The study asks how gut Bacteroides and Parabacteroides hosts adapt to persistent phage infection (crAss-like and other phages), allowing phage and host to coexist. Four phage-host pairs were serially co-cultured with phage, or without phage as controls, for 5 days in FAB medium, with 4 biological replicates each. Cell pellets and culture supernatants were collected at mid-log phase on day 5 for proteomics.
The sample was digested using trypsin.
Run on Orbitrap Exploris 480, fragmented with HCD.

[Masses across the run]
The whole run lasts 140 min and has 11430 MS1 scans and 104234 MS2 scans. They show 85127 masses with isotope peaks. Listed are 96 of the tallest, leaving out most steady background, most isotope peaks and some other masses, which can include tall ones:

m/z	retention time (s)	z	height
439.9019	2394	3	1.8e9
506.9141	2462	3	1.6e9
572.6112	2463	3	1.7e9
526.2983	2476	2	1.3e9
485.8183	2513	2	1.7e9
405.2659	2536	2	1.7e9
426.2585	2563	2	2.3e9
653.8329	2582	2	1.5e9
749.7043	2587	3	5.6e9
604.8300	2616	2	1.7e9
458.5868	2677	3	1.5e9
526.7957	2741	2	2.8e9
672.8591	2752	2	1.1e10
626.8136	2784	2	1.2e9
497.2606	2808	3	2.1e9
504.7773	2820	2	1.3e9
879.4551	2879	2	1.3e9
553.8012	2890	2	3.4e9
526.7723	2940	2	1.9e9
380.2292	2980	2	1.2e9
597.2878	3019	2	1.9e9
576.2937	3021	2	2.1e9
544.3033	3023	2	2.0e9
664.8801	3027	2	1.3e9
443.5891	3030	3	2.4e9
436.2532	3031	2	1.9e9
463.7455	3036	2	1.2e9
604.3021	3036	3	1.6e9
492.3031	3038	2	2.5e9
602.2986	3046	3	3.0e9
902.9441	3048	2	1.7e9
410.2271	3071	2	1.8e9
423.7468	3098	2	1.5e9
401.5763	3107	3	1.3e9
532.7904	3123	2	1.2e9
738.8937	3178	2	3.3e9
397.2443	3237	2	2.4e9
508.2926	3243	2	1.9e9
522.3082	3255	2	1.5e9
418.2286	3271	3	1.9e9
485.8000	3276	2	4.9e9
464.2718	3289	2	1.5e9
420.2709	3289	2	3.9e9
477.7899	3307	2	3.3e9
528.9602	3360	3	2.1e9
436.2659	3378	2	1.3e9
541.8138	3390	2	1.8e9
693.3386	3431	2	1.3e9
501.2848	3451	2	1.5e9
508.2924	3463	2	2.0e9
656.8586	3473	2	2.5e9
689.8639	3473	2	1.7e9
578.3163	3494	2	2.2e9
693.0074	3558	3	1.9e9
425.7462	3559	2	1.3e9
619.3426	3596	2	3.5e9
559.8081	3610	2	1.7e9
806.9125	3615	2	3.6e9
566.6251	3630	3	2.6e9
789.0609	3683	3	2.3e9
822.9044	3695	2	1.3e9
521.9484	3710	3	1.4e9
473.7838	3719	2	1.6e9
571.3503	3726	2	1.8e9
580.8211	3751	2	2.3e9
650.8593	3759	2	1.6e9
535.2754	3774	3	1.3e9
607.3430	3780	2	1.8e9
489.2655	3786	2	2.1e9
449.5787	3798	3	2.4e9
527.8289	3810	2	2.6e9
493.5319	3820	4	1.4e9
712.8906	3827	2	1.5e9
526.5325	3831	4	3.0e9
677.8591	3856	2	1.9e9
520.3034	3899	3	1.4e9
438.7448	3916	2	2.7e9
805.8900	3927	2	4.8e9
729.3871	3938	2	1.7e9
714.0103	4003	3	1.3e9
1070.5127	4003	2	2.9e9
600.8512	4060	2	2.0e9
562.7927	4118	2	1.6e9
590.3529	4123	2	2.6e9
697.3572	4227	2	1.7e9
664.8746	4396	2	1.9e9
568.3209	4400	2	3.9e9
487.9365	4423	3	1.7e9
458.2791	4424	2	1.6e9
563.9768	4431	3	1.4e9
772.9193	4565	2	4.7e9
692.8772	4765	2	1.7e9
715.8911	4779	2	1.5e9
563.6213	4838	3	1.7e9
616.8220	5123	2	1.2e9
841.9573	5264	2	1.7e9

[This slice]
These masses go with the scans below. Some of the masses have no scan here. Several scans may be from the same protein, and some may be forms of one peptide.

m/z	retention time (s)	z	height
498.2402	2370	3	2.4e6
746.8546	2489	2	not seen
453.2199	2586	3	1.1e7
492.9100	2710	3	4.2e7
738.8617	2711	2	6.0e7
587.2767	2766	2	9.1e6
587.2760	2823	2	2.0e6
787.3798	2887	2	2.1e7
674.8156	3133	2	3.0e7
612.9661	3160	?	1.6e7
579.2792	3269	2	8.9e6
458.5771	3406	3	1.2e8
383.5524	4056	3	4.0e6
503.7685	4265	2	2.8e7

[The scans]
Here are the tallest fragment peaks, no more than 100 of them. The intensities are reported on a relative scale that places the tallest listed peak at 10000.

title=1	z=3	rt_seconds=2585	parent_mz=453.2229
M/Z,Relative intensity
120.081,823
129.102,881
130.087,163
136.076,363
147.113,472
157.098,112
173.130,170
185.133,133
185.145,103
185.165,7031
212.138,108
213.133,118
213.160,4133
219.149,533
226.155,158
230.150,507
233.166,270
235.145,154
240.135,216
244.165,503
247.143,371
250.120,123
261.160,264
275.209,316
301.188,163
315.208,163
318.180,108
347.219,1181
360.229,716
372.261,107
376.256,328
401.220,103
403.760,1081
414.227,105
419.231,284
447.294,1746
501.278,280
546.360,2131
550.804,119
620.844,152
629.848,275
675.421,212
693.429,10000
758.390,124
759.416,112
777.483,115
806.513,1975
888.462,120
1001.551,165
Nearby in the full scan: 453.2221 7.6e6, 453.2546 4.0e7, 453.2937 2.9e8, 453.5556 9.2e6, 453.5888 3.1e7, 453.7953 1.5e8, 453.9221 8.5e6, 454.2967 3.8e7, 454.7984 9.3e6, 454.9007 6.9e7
Labelled peaks: none made
Candidate peptides: no confident match
Several fragments fit a peptide of similar m/z: VLFVATKK, 2+, precursor 453.29. Ions: 147.113 y1, 213.160 b2, 275.209 y2, 360.229 b3, 376.256 y3, 447.294 y4, 546.360 y5, 693.429 y6, 806.513 y7

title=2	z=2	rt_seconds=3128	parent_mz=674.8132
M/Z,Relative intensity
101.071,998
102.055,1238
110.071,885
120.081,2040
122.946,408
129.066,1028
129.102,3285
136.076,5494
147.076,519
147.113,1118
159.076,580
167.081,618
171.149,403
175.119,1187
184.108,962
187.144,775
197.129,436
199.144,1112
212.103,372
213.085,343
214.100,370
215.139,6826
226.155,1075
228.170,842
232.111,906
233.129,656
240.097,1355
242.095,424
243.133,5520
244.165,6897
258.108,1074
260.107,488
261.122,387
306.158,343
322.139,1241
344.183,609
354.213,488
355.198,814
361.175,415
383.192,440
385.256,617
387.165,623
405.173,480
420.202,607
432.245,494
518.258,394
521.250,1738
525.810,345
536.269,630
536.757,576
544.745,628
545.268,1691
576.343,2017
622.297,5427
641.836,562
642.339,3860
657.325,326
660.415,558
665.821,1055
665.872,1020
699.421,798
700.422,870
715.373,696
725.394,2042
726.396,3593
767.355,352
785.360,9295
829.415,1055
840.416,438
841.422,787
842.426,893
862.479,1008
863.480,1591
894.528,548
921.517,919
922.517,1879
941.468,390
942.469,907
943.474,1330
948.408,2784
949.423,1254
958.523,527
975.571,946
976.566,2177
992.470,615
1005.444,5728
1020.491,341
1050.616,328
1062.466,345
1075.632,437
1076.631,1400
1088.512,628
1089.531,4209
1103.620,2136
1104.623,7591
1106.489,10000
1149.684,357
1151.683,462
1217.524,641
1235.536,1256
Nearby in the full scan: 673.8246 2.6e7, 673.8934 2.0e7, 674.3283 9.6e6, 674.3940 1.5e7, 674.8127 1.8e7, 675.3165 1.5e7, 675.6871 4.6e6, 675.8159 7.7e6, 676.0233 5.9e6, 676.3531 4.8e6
Labelled peaks: 1106.489 y9, 785.360 y6, 215.139 a2, 1005.444 y8, 243.133 b2, 136.076 Y immonium, 622.297 y5, 521.250 y4, 1235.536 y10, 322.139 internal-TGY, 102.055 E immonium, 175.119 y1, 1217.524 y10-H2O, 544.745 y9-H2O 2+, 344.183 b3, 420.202 y3, 383.192 b4-H2O, 767.355 y6-H2O, 306.158 y2
Candidate peptides: {"LETGYYTTNMR": 0.99}
Likely co-fragmented peptide: EQFTDPNEPIR, 2+, precursor 673.32. Ions: 258.108 b2, 385.256 y3, 725.394 y6, 840.416 y7, 941.468 y8

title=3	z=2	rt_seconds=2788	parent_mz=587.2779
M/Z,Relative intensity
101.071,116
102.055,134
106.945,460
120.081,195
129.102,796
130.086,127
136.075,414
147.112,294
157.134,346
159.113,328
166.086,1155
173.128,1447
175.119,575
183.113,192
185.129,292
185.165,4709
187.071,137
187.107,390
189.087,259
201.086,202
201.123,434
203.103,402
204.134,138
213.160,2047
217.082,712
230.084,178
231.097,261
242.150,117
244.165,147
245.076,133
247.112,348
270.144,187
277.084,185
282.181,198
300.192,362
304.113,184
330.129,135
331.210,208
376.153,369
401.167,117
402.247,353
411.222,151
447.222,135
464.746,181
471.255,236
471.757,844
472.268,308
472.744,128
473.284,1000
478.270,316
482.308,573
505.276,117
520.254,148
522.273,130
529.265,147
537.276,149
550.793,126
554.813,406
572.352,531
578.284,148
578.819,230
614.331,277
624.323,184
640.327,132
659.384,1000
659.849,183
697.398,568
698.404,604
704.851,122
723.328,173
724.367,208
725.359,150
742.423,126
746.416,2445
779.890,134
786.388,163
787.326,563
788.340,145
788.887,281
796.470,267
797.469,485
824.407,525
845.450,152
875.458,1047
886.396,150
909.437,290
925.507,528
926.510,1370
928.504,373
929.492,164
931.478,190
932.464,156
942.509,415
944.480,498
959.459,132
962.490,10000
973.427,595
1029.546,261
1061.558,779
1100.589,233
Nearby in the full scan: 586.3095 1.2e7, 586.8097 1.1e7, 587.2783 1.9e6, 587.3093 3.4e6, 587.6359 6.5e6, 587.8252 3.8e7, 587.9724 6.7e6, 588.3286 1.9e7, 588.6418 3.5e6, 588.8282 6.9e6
Labelled peaks: 173.128 a2, 129.102 y1-H2O, 973.427 y8, 787.326 y6, 201.123 b2, 136.075 Y immonium, 147.112 y1, 183.113 b2-H2O, 270.144 b3-H2O, 723.328 y6-CH4SO, 886.396 y7, 130.086 y1-NH3
Candidate peptides: {"SISVYDM[+15.9949]NTK": 0.90}
Likely co-fragmented peptide: IVSESSVAAGVR, 2+, precursor 587.82. Ions: 175.119 y1, 213.160 b2, 300.192 b3, 331.210 y3, 402.247 y4, 473.284 y5, 572.352 y6, 659.384 y7, 746.416 y8, 875.458 y9, 962.490 y10, 1061.558 y11

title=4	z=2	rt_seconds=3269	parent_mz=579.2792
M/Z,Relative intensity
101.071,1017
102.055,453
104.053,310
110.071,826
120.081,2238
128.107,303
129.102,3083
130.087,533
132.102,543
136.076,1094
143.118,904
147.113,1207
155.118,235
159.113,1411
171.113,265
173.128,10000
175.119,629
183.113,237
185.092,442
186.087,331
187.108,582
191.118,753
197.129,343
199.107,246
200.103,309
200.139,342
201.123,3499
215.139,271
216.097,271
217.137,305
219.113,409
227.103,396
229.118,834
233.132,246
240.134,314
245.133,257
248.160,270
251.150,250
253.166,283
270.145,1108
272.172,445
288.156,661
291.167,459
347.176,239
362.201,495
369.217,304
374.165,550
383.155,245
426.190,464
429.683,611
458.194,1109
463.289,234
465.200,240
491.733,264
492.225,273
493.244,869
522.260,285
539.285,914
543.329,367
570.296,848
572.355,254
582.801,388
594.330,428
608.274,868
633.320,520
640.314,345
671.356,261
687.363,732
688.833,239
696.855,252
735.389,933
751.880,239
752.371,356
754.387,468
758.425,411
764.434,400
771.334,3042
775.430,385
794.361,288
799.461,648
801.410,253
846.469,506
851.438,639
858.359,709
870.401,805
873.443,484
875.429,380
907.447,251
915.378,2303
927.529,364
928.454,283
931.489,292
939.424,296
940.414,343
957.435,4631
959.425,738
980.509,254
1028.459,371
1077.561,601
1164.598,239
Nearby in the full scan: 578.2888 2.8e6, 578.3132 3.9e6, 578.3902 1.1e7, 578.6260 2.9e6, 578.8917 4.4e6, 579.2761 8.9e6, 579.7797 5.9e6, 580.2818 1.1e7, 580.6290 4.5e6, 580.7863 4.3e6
Against scan 3, this peptide measures about 16.00 Da lighter. Shared peaks include that scan's b2 and y1. Moved by the same mass: scan 3's y6 to 771.334, y7 to 870.401, y8 to 957.435.
Labelled peaks: 173.128 a2, 957.435 y8, 201.123 b2, 129.102 y1-H2O, 771.334 y6, 159.113 internal-SV-CO, 147.113 y1, 270.145 b3-H2O, 136.076 Y immonium, 493.244 y4, 608.274 y5, 870.401 y7, 288.156 b3, 187.108 internal-SV, 130.087 y1-NH3, 362.201 y3, 940.414 y8-NH3, 104.053 M immonium, 369.217 b4-H2O, 939.424 y8-H2O, 216.097 internal-NT, 248.160 y2, 465.200 internal-SVYD, 183.113 b2-H2O
Candidate peptides: {"SISVYDMNTK": 0.99}

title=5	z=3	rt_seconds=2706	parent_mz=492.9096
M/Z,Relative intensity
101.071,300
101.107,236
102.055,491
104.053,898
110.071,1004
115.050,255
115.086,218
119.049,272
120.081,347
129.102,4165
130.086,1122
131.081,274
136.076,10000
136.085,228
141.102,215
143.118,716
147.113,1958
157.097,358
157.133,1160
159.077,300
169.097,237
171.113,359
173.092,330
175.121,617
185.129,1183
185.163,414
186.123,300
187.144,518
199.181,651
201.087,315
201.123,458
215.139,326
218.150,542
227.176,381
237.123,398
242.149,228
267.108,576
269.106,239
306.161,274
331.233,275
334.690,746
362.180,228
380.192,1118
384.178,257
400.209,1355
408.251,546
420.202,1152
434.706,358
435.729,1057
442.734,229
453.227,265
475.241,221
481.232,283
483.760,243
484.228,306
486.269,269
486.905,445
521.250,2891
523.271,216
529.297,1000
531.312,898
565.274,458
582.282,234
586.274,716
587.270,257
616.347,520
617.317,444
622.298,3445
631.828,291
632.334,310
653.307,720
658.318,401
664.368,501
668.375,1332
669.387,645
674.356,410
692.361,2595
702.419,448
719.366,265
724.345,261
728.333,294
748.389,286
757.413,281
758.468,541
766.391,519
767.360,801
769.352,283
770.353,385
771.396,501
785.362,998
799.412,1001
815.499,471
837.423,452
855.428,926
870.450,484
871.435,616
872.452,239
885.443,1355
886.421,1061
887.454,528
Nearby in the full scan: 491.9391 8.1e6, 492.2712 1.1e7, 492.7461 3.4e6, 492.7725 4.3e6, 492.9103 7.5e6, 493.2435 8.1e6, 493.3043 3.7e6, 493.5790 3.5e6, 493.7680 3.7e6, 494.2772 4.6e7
Relative to scan 2, the neutral mass is about 128.10 Da heavier. The peaks in common include that scan's y1, y2, y3, y4, y5 and y6.
Labelled peaks: 136.076 Y immonium, 622.298 y5, 521.250 y4, 692.361 b6, 420.202 y3, 529.297 b5, 785.362 y6, 855.428 b7, 104.053 M immonium, 175.121 y1, 664.368 a6, 102.055 E immonium, 486.905 precursor-H2O 3+, 674.356 b6-H2O, 306.161 y2, 384.178 y6-H2O 2+, 101.107 a1
Candidate peptides: {"KLETGYYTTNMR": 0.99}

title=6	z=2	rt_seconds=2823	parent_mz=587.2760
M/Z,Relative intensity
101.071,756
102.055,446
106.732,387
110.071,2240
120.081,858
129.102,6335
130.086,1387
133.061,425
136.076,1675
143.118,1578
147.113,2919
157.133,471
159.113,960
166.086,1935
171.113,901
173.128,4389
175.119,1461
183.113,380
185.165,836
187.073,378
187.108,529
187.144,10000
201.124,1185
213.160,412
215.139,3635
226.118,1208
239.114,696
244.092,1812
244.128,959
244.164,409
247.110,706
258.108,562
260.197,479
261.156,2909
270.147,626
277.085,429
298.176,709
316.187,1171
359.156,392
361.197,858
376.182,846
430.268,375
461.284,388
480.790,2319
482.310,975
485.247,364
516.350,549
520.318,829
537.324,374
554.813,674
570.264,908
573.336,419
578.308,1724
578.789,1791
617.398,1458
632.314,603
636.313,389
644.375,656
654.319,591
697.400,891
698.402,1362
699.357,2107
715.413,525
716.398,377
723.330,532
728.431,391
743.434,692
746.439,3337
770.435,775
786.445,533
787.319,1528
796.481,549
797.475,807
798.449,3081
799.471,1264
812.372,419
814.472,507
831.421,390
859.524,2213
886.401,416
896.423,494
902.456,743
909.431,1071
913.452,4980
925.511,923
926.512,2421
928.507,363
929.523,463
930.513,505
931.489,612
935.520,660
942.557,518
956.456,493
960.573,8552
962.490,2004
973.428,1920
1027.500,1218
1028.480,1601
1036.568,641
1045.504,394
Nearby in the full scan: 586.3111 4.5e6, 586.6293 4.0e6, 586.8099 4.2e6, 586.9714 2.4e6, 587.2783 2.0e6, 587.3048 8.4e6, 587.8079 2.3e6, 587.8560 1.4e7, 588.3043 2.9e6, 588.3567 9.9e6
Same precursor as scan 3. The peaks in common include scan 3's b2, y1, y7 and y8.
Labelled peaks: 129.102 y1-H2O, 173.128 a2, 147.113 y1, 973.428 y8, 136.076 Y immonium, 130.086 y1-NH3, 201.124 b2, 909.431 y8-CH4SO, 270.147 b3-H2O, 723.330 y6-CH4SO, 886.401 y7, 183.113 b2-H2O
Candidate peptides: {"SISVYDM[+15.9949]NTK": 0.85}

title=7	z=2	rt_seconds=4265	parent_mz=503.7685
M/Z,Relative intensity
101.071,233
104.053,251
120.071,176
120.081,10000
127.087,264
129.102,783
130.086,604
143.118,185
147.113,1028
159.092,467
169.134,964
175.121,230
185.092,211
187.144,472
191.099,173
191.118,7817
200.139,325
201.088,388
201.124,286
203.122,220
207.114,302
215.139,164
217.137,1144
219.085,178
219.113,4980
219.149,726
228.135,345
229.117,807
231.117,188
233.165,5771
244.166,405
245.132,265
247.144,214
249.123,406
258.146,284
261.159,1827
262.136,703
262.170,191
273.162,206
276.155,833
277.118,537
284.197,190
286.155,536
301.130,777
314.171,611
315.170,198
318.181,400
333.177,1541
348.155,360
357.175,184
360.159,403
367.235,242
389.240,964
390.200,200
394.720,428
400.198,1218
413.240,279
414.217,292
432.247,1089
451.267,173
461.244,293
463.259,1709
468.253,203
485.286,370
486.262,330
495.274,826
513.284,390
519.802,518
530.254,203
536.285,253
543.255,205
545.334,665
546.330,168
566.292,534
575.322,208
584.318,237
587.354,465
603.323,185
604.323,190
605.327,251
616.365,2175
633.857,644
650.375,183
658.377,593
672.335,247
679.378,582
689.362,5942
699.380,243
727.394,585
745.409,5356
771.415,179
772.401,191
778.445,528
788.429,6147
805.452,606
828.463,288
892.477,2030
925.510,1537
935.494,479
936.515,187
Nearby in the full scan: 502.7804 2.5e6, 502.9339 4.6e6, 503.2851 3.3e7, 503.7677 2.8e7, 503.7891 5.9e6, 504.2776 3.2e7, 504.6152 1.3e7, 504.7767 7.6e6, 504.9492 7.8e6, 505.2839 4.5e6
Labelled peaks: 120.081 F immonium, 191.118 a2, 788.429 y6, 689.362 y5, 219.113 b2, 400.198 internal-VWN, 147.113 y1, 389.240 y3, 276.155 y2, 129.102 y1-H2O, 301.130 internal-WN, 219.149 internal-FV-CO, 130.086 y1-NH3, 286.155 internal-VW, 935.494 y7, 159.092 W immonium, 394.720 y6 2+, 318.181 b3, 513.284 internal-VWNI, 228.135 internal-NI, 200.139 internal-NI-CO, 414.217 internal-WNI, 258.146 y2-H2O, 672.335 y5-NH3, 247.144 internal-FV, 543.255 internal-WNIE, 468.253 y7 2+, 357.175 internal-NIE
Candidate peptides: {"AFVWNIEK": 0.75}
Likely co-fragmented peptide: LFEALVADK, 2+, precursor 503.29. Ions: 261.159 b2, 333.177 y3, 390.200 b3, 432.247 y4, 616.365 y6, 745.409 y7, 892.477 y8

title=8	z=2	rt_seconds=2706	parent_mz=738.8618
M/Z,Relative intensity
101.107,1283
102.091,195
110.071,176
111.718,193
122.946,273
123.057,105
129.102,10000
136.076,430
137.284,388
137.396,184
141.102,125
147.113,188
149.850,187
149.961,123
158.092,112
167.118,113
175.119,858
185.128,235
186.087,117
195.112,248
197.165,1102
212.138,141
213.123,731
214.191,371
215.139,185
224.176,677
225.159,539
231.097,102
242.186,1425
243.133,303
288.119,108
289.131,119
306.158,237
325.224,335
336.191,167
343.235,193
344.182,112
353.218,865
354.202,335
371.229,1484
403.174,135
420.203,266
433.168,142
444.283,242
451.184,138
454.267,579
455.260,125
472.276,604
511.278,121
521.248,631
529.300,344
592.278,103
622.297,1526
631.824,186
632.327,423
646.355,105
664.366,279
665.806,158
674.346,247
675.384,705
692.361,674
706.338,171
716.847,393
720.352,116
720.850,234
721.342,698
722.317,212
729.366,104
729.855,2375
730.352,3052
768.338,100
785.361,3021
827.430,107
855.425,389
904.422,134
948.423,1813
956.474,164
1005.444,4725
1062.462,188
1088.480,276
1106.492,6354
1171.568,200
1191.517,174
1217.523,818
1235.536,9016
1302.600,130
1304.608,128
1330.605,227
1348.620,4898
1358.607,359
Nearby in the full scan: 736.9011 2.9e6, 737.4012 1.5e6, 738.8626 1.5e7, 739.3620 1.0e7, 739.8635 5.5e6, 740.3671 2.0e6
The same neutral mass as scan 5, at another charge and at about the same time. Shared peaks include that scan's b6, b7, y1, y2, y3, y4, y5 and y6.
Labelled peaks: 1235.536 y10, 1106.492 y9, 1348.620 y11, 1005.444 y8, 730.352 precursor-NH3 2+, 785.361 y6, 729.855 precursor-H2O 2+, 948.423 y7, 622.297 y5, 371.229 b3, 242.186 b2, 101.107 a1, 353.218 b3-H2O, 175.119 y1, 1217.523 y10-H2O, 224.176 b2-H2O, 692.361 b6, 521.248 y4, 472.276 b4, 454.267 b4-H2O, 225.159 b2-NH3, 136.076 Y immonium, 855.425 b7, 214.191 a2, 529.300 b5, 354.202 b3-NH3, 243.133 internal-LE, 664.366 a6, 1088.480 y9-H2O, 420.203 y3, 674.346 b6-H2O, 444.283 a4, 306.158 y2, 1330.605 y11-H2O, 1171.568 b10, 343.235 a3, 215.139 internal-LE-CO, 956.474 b8, 665.806 y11-H2O 2+, 451.184 internal-ETGY, 403.174 y3-NH3, 1302.600 b11, 289.131 y2-NH3, 158.092 y1-NH3, 344.182 internal-LET, 288.119 internal-ETG, 827.430 a7, 231.097 internal-ET, 768.338 y6-NH3
Candidate peptides: {"KLETGYYTTNMR": 0.99}

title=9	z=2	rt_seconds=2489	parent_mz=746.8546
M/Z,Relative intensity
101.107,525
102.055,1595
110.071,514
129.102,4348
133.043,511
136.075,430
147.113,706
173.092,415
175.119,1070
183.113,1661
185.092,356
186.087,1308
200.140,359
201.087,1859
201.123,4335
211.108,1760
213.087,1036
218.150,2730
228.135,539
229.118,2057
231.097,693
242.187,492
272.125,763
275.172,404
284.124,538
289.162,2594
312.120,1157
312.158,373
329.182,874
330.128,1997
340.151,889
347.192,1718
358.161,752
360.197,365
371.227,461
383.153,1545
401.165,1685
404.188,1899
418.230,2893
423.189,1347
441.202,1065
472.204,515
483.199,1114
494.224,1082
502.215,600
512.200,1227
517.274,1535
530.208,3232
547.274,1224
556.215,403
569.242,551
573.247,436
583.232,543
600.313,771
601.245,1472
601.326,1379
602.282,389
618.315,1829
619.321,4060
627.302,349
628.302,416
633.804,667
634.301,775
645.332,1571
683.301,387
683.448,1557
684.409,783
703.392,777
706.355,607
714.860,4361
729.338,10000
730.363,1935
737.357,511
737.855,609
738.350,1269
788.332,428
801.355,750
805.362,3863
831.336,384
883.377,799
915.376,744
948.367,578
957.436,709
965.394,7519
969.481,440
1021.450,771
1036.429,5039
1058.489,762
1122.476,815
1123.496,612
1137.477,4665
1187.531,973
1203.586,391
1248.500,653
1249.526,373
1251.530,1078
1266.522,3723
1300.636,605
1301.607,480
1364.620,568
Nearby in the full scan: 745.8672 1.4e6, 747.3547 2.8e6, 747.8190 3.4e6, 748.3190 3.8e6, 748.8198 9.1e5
Relative to scan 8, this peptide measures about 15.99 Da heavier. Shared peaks include that scan's b2, b3 and y1. Moved by the same mass: scan 8's y6 to 801.355, y8 to 1021.450, y9 to 1122.476, y10 to 1251.530, y11 to 1364.620.
Labelled peaks: 714.860 precursor-CH4SO 2+, 102.055 E immonium, 738.350 precursor-NH3 2+, 1251.530 y10, 175.119 y1, 1187.531 y10-CH4SO, 1122.476 y9, 1021.450 y8, 1058.489 y9-CH4SO, 801.355 y6, 957.436 y8-CH4SO, 737.855 precursor-H2O 2+, 502.215 y8-H2O 2+, 1364.620 y11, 101.107 a1, 737.357 y6-CH4SO, 242.187 b2, 371.227 b3, 136.075 Y immonium
Candidate peptides: {"KLETGYYTTNM[+15.9949]R": 0.90}
Likely co-fragmented peptide: EVETAC[+57.0215]C[+57.0215]QLDNR, 2+, precursor 747.82. Ions: 229.118 b2, 289.162 y2, 358.161 b3, 404.188 y3, 517.274 y4, 645.332 y5, 805.362 y6, 965.394 y7, 1036.429 y8, 1137.477 y9, 1266.522 y10

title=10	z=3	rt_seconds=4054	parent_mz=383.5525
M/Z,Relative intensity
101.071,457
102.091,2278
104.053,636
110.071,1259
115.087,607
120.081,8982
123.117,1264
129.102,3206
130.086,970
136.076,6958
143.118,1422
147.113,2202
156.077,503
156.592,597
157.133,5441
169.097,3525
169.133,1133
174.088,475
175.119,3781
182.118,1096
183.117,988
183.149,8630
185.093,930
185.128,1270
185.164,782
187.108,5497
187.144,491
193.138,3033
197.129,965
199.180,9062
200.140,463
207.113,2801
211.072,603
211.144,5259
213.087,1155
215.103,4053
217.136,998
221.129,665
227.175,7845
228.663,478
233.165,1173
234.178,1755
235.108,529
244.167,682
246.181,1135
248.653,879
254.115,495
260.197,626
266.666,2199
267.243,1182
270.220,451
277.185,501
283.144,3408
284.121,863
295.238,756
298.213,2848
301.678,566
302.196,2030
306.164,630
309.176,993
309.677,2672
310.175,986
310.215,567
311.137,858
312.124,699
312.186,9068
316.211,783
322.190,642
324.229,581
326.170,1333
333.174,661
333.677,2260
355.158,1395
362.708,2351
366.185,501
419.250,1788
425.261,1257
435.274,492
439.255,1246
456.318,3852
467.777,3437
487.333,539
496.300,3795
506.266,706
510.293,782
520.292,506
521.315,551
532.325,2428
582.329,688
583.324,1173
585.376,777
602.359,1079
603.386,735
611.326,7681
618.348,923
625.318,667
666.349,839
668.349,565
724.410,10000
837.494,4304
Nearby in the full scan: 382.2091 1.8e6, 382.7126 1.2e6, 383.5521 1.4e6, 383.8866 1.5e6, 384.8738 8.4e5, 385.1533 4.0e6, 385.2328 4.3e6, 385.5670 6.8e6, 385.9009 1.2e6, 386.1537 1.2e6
Labelled peaks: 724.410 y6, 312.186 y8 3+, 611.326 y5, 187.108 a2, 837.494 y7, 215.103 b2, 496.300 y4, 175.119 y1, 467.777 y8 2+, 362.708 y6 2+, 419.250 y7 2+, 326.170 internal-DPL, 110.071 H immonium, 425.261 y3, 439.255 internal-DPLL, 248.653 y4 2+, 510.293 internal-PLLDA, 322.190 internal-ALH, 306.164 y5 2+, 156.592 y2 2+, 324.229 internal-PLL
Candidate peptides: {"VDPLLDALHR": 0.99}

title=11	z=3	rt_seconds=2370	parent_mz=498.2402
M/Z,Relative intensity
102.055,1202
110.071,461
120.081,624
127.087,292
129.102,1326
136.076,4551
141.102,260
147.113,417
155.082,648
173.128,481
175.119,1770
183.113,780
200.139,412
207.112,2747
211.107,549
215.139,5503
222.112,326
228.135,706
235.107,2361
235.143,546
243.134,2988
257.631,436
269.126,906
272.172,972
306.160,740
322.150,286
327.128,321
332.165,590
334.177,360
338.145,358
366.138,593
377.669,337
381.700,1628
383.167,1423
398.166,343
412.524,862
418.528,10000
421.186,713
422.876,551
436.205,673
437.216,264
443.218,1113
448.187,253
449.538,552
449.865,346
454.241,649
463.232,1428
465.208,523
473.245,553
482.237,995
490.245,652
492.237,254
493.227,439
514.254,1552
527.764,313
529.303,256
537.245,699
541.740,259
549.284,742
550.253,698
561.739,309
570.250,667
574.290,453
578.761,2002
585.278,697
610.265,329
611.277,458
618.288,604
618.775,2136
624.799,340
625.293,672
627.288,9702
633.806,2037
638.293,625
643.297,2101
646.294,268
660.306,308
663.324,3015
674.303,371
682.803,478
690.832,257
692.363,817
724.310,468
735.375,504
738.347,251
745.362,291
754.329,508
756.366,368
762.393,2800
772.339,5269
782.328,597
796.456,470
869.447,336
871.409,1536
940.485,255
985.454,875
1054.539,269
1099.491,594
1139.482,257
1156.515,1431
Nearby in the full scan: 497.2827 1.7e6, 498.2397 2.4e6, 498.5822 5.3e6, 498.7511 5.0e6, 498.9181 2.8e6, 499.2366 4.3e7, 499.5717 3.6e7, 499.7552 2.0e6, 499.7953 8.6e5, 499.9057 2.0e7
Relative to scan 8, this peptide measures about 15.99 Da heavier. Recurring here: that scan's b5, b6 and y1. Moved by the same mass: scan 8's y2 to 322.150, y4 to 537.245, y5 to 638.293.
Labelled peaks: 136.076 Y immonium, 175.119 y1, 102.055 E immonium, 269.126 y4 2+, 692.363 b6, 537.245 y4, 436.205 y3, 638.293 y5, 473.245 y4-CH4SO, 682.803 y11 2+, 674.303 y11-NH3 2+, 561.739 y9 2+, 322.150 y2, 529.303 b5, 492.237 precursor-H2O 3+
Candidate peptides: {"KLETGYYTTNM[+15.9949]R": 0.90}
Likely co-fragmented peptide: IEPGNNVEEAHMR, 3+, precursor 499.23. Ions: 243.134 b2, 306.160 y2, 443.218 y3, 514.254 y4, 625.293 b6, 643.297 y5, 772.339 y6, 871.409 y7, 985.454 y8, 1099.491 y9, 1156.515 y10

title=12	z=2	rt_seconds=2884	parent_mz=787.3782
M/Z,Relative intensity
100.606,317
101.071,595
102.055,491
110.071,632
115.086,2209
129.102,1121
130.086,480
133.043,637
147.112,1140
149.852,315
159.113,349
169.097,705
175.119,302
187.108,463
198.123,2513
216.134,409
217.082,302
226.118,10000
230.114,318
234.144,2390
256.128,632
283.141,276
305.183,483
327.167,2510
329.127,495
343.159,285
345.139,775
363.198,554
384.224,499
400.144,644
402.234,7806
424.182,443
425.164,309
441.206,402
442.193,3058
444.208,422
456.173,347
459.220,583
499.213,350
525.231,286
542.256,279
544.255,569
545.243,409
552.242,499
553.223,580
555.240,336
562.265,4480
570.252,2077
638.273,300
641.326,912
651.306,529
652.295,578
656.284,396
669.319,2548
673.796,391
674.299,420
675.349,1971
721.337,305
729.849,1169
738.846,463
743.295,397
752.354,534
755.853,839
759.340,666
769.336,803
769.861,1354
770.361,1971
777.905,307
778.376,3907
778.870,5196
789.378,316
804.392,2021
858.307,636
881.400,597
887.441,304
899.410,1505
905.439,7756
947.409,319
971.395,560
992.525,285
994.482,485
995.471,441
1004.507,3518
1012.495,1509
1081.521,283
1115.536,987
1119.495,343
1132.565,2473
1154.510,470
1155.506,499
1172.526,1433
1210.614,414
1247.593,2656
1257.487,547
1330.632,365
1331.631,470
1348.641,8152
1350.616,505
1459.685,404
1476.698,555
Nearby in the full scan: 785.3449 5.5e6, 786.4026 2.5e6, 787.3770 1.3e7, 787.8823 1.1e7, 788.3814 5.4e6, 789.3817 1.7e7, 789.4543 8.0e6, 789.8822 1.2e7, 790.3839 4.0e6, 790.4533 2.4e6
Labelled peaks: 226.118 b2, 1348.641 y12, 402.234 y4, 905.439 y8, 778.870 precursor-NH3 2+, 562.265 y5, 778.376 precursor-H2O 2+, 1004.507 y9, 442.193 b4, 1247.593 y11, 669.319 b6, 198.123 a2, 327.167 b3, 1132.565 y10, 234.144 y2, 570.252 b5, 804.392 y7, 675.349 y6, 770.361 b7, 1012.495 b9, 899.410 b8, 1172.526 b10, 729.849 y13-H2O 2+, 147.112 y1, 129.102 y1-H2O, 1115.536 y10-NH3, 641.326 a6, 345.139 internal-QTD, 169.097 internal-PA, 133.043 C(cam) immonium, 256.128 internal-PAS, 881.400 b8-H2O, 101.071 Q immonium, 553.223 b5-NH3, 652.295 b6-NH3, 544.255 y5-H2O, 1476.698 y13, 752.354 b7-H2O, 651.306 b6-H2O, 552.242 b5-H2O, 1155.506 b10-NH3, 384.224 y4-H2O, 329.127 internal-C[+57.0215]PA, 102.055 E immonium, 994.482 b9-H2O, 305.183 y3, 130.086 y1-NH3, 1331.631 y12-H2O M+1, 1154.510 b10-H2O, 738.846 y13 2+, 424.182 b4-H2O, 995.471 b9-NH3, 444.208 internal-TDQV, 545.243 y5-NH3, 216.134 y2-H2O, 1459.685 y13-NH3, 1330.632 y12-H2O, 230.114 internal-QT, 425.164 b4-NH3, 217.082 internal-TD, 343.159 internal-DQV, 542.256 a5
Candidate peptides: {"PQTDQVTEIC[+57.0215]PASK": 0.99}

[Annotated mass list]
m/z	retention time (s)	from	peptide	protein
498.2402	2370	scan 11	KLETGYYTTNM[+15.9949]R	YncE family protein (A0A415N7L1)
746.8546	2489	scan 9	KLETGYYTTNM[+15.9949]R	YncE family protein (A0A415N7L1)
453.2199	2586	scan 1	not assigned	-
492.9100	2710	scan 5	KLETGYYTTNMR	YncE family protein (A0A415N7L1)
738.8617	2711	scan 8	KLETGYYTTNMR	YncE family protein (A0A415N7L1)
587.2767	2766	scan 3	SISVYDM[+15.9949]NTK	YncE family protein (A0A415N7L1)
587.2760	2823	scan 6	SISVYDM[+15.9949]NTK	YncE family protein (A0A415N7L1)
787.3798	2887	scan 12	PQTDQVTEIC[+57.0215]PASK	YncE family protein (A0A415N7L1)
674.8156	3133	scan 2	LETGYYTTNMR	YncE family protein (A0A415N7L1)
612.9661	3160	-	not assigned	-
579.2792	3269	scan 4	SISVYDMNTK	YncE family protein (A0A415N7L1)
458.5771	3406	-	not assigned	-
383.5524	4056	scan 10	VDPLLDALHR	Uncharacterized protein (A0A139L2Q2)
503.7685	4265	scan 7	AFVWNIEK (uncertain)	Uncharacterized protein (A0A139L2Q2), if the peptide is right

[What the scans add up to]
- Scans 2, 3, 4, 5, 6, 8, 9, 11 and 12: 4 peptides of YncE family protein (DWX27_21230, A0A415N7L1, Bacteroides intestinalis). These scans cover residues 245-258, 281-290 and 341-352 of its 356 residues.